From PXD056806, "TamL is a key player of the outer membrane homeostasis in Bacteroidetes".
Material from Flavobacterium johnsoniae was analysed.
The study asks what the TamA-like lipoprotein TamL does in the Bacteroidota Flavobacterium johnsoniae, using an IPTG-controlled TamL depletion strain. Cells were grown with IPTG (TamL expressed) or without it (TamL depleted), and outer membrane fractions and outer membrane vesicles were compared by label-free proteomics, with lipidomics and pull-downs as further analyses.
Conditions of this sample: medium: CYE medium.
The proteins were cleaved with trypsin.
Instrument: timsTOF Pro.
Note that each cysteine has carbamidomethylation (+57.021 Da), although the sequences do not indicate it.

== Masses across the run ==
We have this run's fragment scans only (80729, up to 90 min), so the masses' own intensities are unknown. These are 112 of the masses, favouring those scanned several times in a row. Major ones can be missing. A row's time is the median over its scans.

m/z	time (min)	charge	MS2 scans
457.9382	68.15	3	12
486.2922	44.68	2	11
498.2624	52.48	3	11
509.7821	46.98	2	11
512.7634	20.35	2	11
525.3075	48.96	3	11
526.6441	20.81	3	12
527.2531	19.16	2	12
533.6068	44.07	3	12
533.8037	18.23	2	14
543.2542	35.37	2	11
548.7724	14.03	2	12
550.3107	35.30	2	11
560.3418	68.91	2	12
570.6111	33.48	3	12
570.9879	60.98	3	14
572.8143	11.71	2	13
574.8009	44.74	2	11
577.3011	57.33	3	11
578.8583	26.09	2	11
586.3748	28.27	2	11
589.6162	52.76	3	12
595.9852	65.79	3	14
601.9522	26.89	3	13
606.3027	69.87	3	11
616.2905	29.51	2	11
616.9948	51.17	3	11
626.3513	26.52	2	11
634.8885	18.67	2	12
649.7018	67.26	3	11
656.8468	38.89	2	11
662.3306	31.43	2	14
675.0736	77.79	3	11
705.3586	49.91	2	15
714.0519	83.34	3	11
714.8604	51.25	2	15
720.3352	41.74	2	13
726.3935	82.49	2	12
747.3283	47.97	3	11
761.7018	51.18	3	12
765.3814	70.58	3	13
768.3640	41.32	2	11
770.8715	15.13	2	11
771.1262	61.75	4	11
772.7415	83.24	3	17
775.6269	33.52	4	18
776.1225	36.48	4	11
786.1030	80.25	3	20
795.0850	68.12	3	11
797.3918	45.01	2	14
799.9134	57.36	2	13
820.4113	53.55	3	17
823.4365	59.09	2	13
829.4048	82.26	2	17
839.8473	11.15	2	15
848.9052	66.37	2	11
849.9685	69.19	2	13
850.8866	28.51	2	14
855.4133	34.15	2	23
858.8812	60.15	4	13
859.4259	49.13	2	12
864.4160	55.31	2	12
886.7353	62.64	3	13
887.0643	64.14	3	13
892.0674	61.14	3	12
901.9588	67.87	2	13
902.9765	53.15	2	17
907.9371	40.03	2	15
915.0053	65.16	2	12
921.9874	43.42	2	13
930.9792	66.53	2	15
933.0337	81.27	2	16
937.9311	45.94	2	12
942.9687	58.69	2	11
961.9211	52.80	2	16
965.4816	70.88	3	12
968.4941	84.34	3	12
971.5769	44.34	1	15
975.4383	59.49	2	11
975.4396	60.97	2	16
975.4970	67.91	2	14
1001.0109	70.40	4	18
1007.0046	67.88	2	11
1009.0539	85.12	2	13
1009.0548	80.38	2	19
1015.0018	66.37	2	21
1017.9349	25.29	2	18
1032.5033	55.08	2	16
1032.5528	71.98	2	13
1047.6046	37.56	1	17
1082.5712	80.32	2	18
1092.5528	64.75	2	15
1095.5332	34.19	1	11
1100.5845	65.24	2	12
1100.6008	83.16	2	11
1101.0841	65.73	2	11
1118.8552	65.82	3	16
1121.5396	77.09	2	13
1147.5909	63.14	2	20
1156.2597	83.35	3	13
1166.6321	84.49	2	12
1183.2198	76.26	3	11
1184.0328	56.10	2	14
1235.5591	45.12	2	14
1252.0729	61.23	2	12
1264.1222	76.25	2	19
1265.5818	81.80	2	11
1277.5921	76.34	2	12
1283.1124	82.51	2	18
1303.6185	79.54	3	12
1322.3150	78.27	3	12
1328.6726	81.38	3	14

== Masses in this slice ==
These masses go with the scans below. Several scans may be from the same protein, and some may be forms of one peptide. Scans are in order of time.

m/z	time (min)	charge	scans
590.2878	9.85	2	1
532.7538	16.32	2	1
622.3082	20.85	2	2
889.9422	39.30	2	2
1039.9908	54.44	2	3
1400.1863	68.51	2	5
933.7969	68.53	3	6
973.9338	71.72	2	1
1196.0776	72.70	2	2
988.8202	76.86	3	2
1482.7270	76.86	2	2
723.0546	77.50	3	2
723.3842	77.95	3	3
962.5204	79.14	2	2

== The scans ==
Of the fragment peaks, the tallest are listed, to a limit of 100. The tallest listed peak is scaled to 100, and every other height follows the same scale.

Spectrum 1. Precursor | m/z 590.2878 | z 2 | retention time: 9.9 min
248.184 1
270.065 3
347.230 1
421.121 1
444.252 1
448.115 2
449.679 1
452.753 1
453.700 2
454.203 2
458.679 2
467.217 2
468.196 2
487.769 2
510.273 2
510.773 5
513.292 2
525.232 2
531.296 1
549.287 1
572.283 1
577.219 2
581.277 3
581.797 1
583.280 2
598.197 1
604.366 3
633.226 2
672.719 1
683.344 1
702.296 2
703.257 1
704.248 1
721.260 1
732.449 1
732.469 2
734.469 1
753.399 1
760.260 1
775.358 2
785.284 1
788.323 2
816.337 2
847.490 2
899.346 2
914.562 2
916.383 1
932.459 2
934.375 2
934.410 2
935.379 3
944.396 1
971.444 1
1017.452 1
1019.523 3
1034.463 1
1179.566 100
Proposed sequence: CN(deam)GDKGSITVK, probable
Marked peaks:
347.230	y3
444.252	y9-NH3^2+
448.115	b4
452.753	y9^2+
510.273	y10^2+
581.277	prec-H2O^2+
604.366	y6
633.226	b6
732.469	y7
847.490	y8
916.383	b9-H2O
934.410	b9
1019.523	y10
1179.566	prec

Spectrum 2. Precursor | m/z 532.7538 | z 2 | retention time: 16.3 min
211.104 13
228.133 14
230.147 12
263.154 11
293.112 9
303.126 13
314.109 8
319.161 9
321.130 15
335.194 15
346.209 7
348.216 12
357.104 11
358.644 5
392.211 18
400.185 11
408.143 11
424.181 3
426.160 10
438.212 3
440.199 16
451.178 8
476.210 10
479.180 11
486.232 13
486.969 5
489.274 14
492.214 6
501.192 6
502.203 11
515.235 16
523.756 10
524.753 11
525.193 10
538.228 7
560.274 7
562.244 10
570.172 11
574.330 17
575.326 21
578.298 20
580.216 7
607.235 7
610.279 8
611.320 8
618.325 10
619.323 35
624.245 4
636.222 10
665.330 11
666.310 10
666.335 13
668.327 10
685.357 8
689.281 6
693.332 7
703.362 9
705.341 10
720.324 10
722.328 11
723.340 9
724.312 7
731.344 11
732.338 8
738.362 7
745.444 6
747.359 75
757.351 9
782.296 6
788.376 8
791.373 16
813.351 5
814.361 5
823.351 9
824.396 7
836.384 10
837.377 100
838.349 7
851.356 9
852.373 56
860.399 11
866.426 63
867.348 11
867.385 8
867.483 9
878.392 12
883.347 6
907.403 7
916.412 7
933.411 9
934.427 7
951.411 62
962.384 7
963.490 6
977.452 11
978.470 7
Proposed sequence: INN(deam)GSWGSTK, probable
Marked peaks:
211.104	b2-NH3
228.133	b2
230.147	y2-H2O
335.194	y3
392.211	y4
400.185	b4
476.210	y9^2+
523.756	prec-H2O^2+
560.274	y5-H2O
578.298	y5
665.330	y6
837.377	y8
933.411	y9-H2O
951.411	y9

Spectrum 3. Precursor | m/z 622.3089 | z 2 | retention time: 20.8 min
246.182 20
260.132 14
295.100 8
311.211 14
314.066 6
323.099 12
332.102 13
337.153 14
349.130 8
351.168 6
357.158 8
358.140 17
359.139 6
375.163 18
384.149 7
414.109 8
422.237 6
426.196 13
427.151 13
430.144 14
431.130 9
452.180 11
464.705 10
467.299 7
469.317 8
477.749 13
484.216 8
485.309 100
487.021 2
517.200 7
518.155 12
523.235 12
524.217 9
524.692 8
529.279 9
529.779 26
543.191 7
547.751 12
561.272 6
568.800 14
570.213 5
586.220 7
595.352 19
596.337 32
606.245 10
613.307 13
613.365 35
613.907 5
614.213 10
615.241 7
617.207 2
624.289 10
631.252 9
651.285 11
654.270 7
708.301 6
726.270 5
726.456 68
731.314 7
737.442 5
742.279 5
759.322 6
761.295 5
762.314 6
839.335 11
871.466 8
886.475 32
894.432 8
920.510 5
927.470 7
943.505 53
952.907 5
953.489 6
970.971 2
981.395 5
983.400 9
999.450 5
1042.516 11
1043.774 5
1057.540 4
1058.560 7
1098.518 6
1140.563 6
Proposed sequence: DANGCIQPAAVK, secure
Marked peaks:
246.182	y2
332.102	int. NGC
358.140	b4
485.309	y5
529.279	y10^2+
596.337	y6-NH3
613.307	prec-H2O^2+
613.365	y6
614.213	b6-NH3
631.252	b6
726.456	y7
731.314	a7
742.279	b7-NH3
759.322	b7
839.335	b8-NH3
886.475	y8
943.505	y9
981.395	b10-NH3
1057.540	y10

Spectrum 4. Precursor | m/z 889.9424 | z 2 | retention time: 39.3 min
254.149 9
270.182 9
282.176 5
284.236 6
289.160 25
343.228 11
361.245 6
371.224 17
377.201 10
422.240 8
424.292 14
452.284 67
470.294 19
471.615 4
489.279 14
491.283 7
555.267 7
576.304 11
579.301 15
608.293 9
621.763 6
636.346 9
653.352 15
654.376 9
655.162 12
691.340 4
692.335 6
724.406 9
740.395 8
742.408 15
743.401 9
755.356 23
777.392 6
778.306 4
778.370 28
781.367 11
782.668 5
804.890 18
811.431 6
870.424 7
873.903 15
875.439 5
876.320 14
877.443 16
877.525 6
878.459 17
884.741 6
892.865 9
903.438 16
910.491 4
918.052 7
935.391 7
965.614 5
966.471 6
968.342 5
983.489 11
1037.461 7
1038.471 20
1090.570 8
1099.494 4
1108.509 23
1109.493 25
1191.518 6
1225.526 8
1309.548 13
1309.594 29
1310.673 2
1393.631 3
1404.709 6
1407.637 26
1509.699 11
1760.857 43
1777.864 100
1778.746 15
Proposed sequence: AVVTVSNACVSN(deam)SISNR, secure
Marked peaks:
270.182	b3
289.160	y2
371.224	b4
452.284	b5-H2O
470.294	b5
489.279	y4
576.304	y5
653.352	b7-H2O
691.340	y6
724.406	b8-H2O
742.408	b8
755.356	y14^2+
778.370	y7
804.890	y15^2+
877.443	y8
983.489	b10-H2O
1037.461	y9
1108.509	y10
1309.594	y12
1509.699	y14

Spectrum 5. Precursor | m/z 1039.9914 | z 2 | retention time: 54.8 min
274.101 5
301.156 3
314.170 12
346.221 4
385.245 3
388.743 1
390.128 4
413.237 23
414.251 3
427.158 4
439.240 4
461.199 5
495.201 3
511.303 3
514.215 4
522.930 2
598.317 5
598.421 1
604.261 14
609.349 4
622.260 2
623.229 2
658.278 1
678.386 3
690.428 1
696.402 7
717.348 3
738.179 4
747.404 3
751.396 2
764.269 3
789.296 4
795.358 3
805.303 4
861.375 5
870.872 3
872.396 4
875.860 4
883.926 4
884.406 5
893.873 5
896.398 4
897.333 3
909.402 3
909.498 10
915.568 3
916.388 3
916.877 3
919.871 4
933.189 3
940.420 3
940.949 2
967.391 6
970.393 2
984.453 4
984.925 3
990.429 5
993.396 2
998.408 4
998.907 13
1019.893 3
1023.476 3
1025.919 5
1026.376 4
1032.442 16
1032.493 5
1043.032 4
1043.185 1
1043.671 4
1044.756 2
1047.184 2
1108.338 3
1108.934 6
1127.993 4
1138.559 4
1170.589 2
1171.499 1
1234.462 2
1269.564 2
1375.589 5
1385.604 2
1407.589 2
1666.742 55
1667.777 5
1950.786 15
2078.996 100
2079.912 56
Proposed sequence: no peptide assigned

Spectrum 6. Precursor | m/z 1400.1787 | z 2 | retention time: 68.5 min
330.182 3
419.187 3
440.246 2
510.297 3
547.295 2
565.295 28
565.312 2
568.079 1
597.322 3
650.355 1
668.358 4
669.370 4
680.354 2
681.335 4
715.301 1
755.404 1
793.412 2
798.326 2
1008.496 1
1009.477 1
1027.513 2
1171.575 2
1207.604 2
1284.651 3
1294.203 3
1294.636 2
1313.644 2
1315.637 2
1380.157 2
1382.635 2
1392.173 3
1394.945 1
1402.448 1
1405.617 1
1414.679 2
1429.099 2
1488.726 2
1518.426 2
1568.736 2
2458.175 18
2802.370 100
Proposed sequence: IVEPASASGNTSGLTTGTFTNLDPGTYK, probable
Marked peaks:
510.297	b5
547.295	y5-H2O
565.295	y5
597.322	b6
650.355	b7-H2O
668.358	b7
755.404	b8
793.412	y7
1008.496	y9
1009.477	b11-H2O
1027.513	b11
1171.575	b13
1284.651	b14
1313.644	y12
1414.679	y13
2458.175	y25

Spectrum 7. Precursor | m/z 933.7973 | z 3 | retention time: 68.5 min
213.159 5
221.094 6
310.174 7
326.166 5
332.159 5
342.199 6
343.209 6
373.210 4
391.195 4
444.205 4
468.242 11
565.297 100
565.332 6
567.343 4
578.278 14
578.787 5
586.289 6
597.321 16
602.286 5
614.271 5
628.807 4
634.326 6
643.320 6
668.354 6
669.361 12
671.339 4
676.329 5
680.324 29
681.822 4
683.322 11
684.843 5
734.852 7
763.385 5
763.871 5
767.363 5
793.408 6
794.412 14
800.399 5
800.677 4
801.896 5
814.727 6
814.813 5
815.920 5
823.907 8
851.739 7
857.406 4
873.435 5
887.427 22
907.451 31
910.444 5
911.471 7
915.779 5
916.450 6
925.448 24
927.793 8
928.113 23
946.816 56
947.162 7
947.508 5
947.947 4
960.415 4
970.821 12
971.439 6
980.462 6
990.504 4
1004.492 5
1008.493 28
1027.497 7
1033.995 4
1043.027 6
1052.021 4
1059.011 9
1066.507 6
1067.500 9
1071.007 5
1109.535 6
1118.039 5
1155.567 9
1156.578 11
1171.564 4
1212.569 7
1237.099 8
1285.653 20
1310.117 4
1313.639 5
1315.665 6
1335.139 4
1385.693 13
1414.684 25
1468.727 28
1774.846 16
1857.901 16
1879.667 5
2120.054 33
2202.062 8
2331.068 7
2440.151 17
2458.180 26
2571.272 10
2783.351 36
Same neutral mass as scan 6, in a different charge state and at about the same time. Shared peaks include scan 6's b11, b13, y5, y7, y9, y12, y13 and y25.
Proposed sequence: IVEPASASGNTSGLTTGTFTNLDPGTYK, secure
Marked peaks:
213.159	b2
310.174	y2
332.159	y6-NH3^2+
342.199	b3
373.210	int. GLTT
444.205	int. TNLD
468.242	y4
565.297	y5
578.278	y10^2+
597.321	b6
628.807	y11^2+
668.354	b7
680.324	y6
793.408	y7
794.412	b9-H2O
907.451	y8
927.793	prec-H2O^3+
928.113	prec-NH3^3+
990.504	y9-H2O
1008.493	y9
1027.497	b11
1066.507	y21^2+
1155.567	y10
1156.578	y10 isotope
1171.564	b13
1313.639	y12
1335.139	y27-NH3^2+
1385.693	b15
1414.684	y13
1468.727	b16-H2O
1774.846	b19-NH3
2120.054	b22
2440.151	y25-H2O
2458.180	y25

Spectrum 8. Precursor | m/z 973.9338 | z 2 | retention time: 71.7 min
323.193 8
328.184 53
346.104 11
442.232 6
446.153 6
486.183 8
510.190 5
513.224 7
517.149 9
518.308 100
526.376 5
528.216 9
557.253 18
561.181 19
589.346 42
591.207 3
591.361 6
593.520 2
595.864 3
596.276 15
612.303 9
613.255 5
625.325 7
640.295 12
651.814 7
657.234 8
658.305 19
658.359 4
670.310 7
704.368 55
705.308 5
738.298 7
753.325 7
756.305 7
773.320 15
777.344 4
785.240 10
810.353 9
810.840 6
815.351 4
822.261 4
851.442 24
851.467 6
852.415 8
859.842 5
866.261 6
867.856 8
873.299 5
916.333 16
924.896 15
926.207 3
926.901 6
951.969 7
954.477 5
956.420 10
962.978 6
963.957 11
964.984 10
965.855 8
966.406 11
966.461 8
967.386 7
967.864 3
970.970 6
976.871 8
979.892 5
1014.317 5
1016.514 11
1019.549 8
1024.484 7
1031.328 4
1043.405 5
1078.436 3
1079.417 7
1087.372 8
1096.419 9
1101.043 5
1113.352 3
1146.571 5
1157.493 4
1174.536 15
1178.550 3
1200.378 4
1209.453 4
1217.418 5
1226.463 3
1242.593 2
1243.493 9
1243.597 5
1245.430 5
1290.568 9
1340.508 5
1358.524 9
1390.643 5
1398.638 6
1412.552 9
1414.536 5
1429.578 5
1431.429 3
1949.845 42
Proposed sequence: VIDNDTDCYFDAPVFR, secure
Marked peaks:
328.184	b3
442.232	b4
446.153	int. DNDT
518.308	y4
557.253	b5
589.346	y5
640.295	b6-H2O
658.305	b6
704.368	y6
753.325	y12^2+
756.305	b7-NH3
773.320	b7
810.353	y13^2+
851.442	y7
867.856	y14^2+
916.333	b8-NH3
1078.436	b9-H2O
1079.417	b9-NH3
1096.419	b9
1157.493	y9-NH3
1174.536	y9
1226.463	b10-NH3
1243.493	b10
1340.508	b11-H2O
1358.524	b11
1412.552	b12-NH3
1429.578	b12

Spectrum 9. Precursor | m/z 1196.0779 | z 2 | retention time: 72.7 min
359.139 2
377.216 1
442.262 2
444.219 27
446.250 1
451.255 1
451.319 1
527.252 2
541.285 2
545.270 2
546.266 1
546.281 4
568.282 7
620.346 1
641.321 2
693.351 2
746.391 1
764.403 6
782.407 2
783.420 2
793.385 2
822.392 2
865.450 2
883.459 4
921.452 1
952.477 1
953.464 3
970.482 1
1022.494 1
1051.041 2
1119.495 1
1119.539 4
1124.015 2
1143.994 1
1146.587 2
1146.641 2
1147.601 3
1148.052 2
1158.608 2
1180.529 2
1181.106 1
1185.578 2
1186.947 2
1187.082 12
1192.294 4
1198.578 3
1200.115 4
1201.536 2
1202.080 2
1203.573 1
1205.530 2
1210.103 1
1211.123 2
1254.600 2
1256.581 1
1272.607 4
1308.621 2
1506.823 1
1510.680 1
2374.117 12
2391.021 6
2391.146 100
Proposed sequence: SGFIYTLTSNTSPTQTFTPDGR, secure
Marked peaks:
444.219	y4
527.252	y5-H2O
545.270	y5
568.282	b5
764.403	b7-H2O
782.407	b7
793.385	y7
865.450	b8-H2O
883.459	b8
921.452	y8
952.477	b9-H2O
970.482	b9
1022.494	y9
1119.539	y10
1185.578	b11
1187.082	prec-H2O^2+
1254.600	b12-H2O
1272.607	b12
2391.146	prec

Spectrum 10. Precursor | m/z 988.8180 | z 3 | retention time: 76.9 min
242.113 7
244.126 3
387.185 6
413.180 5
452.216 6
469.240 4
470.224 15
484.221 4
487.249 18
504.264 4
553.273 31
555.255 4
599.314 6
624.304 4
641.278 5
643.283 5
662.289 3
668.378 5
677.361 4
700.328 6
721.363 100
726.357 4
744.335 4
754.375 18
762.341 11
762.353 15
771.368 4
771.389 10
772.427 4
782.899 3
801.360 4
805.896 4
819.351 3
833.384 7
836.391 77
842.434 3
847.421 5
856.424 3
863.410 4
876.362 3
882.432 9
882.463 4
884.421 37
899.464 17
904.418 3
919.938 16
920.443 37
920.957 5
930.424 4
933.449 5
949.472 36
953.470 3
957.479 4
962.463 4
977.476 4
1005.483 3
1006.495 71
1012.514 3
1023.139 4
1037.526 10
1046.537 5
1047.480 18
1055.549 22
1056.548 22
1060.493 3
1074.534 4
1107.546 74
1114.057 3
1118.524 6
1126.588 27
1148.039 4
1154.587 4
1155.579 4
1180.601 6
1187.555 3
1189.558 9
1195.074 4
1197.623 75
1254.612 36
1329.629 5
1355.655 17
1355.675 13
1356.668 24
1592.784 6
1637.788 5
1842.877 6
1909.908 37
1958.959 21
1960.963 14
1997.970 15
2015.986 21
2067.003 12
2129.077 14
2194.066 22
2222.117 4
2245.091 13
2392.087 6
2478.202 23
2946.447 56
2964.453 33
Proposed sequence: GTTQVGNIQGVAAPEWTFTGLDPATNYR, secure
Marked peaks:
242.113	b3-H2O
387.185	int. TGLD
413.180	int. PEW
469.240	b5-H2O
470.224	b5-NH3
484.221	int. APEW
487.249	b5
553.273	y4
624.304	y5
721.363	y6
754.375	b8-NH3
762.341	int. PEWTFT
771.368	y13^2+
836.391	y7
882.432	b9-NH3
884.421	y15^2+
899.464	b9
919.938	y16^2+
949.472	y8
1006.495	y9
1055.549	b11
1056.548	b11 isotope
1107.546	y10
1126.588	b12
1180.601	b13-NH3
1197.623	b13
1254.612	y11
1355.655	y12
1356.668	y12 isotope
1592.784	b16-NH3
1909.908	y17
1958.959	b19
1997.970	b20-H2O
2015.986	b20
2129.077	b21
2194.066	y20
2478.202	y23
2964.453	prec

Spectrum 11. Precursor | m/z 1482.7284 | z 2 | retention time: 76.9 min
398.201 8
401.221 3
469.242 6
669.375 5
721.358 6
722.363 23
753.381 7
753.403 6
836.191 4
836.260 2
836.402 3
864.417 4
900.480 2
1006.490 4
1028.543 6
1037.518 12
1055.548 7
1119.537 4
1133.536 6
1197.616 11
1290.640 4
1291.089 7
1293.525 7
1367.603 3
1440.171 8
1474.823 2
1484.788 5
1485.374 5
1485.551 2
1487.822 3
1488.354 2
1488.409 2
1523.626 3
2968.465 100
The same neutral mass as scan 10, in a different charge state and at about the same time. Shared peaks include scan 10's b11, b13, y6 and y9.
Proposed sequence: GTTQVGNIQGVAAPEWTFTGLDPATNYR, uncertain
Marked peaks:
469.242	b5-H2O
721.358	y6
753.381	b8-H2O
1006.490	y9
1037.518	b11-H2O
1055.548	b11
1197.616	b13

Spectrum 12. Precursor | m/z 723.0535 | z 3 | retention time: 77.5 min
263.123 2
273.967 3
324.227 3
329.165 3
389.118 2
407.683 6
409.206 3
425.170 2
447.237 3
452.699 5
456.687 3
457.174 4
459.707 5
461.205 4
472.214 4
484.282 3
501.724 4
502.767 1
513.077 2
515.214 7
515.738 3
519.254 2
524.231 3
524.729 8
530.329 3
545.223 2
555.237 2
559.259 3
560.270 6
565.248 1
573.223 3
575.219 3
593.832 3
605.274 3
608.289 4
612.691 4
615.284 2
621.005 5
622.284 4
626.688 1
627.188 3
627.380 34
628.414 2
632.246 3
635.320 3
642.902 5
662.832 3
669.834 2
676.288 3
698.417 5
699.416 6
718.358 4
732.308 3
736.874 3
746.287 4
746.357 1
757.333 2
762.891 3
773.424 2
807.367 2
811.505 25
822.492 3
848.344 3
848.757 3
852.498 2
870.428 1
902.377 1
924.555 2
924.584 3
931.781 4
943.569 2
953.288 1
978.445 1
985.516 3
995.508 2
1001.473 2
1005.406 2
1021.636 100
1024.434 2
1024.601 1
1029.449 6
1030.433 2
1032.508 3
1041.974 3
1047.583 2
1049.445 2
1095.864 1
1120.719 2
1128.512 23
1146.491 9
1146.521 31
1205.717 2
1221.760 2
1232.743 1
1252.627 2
Proposed sequence: DKNGCGNTVTVPILAPLELR, secure
Marked peaks:
324.227	int. PIL
515.214	b10-H2O^2+
524.231	b10^2+
530.329	y4
565.248	b11-NH3^2+
575.219	b5
622.284	b12^2+
627.380	y5
632.246	b6
669.834	b13-H2O^2+
698.417	y6
746.287	b7
811.505	y7
924.584	y8
1021.636	y9
1029.449	b10-H2O
1030.433	b10-NH3
1120.719	y10
1128.512	b11-H2O
1146.521	b11
1221.760	y11

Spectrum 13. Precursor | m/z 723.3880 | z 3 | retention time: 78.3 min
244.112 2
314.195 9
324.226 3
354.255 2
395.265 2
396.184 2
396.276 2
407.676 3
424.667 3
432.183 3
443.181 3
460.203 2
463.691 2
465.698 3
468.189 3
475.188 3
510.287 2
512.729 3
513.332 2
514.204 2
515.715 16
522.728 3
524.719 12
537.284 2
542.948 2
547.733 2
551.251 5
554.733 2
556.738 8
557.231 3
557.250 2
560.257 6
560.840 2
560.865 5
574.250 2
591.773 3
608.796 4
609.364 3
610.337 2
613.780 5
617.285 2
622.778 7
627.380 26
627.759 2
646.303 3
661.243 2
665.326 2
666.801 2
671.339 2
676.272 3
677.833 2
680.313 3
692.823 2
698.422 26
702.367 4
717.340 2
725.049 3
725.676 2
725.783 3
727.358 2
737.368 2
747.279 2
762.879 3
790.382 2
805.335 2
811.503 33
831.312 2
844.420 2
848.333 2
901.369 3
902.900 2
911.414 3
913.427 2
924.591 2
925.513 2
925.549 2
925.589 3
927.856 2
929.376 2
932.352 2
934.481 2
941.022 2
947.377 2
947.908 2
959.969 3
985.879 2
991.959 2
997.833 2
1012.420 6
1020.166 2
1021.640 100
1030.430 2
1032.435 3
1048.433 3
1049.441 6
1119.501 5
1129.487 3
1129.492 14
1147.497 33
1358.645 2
Relative to scan 12, this peptide measures about 1.00 Da heavier. Recurring here: that scan's y5, y6, y7, y8 and y9. Shifted by that mass, divided by the ion's charge: scan 12's b7 to 747.279, b12^2+ to 622.778.
Proposed sequence: DKN(deam)GCGNTVTVPILAPLELR, favoured; else DKNGCGN(deam)TVTVPILAPLELR, outside chance
Marked peaks (top candidate):
314.195	y5^2+
324.226	int. PIL
395.265	int. PILA
424.667	b8^2+
515.715	b10-H2O^2+
524.719	b10^2+
560.865	y10^2+
574.250	b11^2+
609.364	y5-H2O
613.780	b12-H2O^2+
622.778	b12^2+
627.380	y5
698.422	y6
727.358	b14-NH3^2+
747.279	b7
762.879	b15-NH3^2+
811.503	y7
848.333	b8
924.591	y8
929.376	b9-H2O
947.377	b9
1021.640	y9
1030.430	b10-H2O
1048.433	b10
1129.492	b11-H2O
1147.497	b11

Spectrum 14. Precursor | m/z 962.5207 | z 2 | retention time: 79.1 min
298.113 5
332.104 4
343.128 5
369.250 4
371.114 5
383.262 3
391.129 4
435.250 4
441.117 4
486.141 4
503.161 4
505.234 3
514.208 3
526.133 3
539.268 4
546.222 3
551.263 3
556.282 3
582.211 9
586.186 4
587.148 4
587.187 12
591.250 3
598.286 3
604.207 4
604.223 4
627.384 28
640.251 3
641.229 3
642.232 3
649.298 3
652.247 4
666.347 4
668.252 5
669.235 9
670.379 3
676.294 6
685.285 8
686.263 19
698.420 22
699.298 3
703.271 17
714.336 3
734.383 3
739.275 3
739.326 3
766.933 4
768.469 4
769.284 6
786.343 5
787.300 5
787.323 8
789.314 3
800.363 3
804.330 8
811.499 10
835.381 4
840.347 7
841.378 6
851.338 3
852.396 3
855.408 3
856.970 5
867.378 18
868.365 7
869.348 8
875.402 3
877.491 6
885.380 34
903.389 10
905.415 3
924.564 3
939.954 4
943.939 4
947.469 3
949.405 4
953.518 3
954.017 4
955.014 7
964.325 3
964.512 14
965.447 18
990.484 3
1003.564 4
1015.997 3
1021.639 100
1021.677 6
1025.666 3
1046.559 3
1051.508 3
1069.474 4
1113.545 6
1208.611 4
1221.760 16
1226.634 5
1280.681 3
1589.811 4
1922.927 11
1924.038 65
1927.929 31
Against scan 12, the neutral mass is about 243.11 Da lighter. The peaks in common include that scan's y5, y6, y7, y9 and y11. Shifted by that mass: that scan's b5 to 332.104 (b3 here), b11 to 903.389 (b9 here).
Proposed sequence: NGCGNTVTVPILAPLELR, secure
Marked peaks:
332.104	b3
371.114	b4-H2O
486.141	b5-NH3
503.161	b5
587.187	b6-NH3
604.207	b6
627.384	y5
685.285	b7-H2O
686.263	b7-NH3
698.420	y6
703.271	b7
768.469	y14^2+
787.300	b8-NH3
804.330	b8
811.499	y7
875.402	a9
885.380	b9-H2O
903.389	b9
953.518	prec-H2O^2+
954.017	prec-NH3^2+
1021.639	y9
1113.545	b11
1208.611	b12-H2O
1221.760	y11
1226.634	b12
1924.038	prec

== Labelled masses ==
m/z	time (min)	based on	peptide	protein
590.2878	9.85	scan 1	CN(deam)GDKGSITVK	sprB
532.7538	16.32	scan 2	INN(deam)GSWGSTK	sprB
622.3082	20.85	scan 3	DANGCIQPAAVK	sprB
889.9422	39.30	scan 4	AVVTVSNACVSN(deam)SISNR	sprB
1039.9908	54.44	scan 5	unassigned	-
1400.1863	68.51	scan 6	IVEPASASGNTSGLTTGTFTNLDPGTYK	sprB
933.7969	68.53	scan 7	IVEPASASGNTSGLTTGTFTNLDPGTYK	sprB
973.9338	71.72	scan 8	VIDNDTDCYFDAPVFR	sprB
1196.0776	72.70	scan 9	SGFIYTLTSNTSPTQTFTPDGR	sprB
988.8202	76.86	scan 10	GTTQVGNIQGVAAPEWTFTGLDPATNYR	sprB
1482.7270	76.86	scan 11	GTTQVGNIQGVAAPEWTFTGLDPATNYR (uncertain)	sprB, if the peptide is right
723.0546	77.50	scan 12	DKNGCGNTVTVPILAPLELR	sprB
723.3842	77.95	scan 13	DKN(deam)GCGNTVTVPILAPLELR (site uncertain)	sprB
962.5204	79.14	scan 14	NGCGNTVTVPILAPLELR	sprB

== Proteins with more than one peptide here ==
- Scans 1, 2, 3, 4, 6, 7, 8, 9, 10, 12, 13 and 14: 10 peptides of SprB (sprB, A1E5U5). These scans cover residues 287-297, 312-356, 480-489, 1447-1474, 3091-3112, 3433-3444, 3845-3860 and 5297-5316 of its 6497 residues. Scan 11 may belong here too.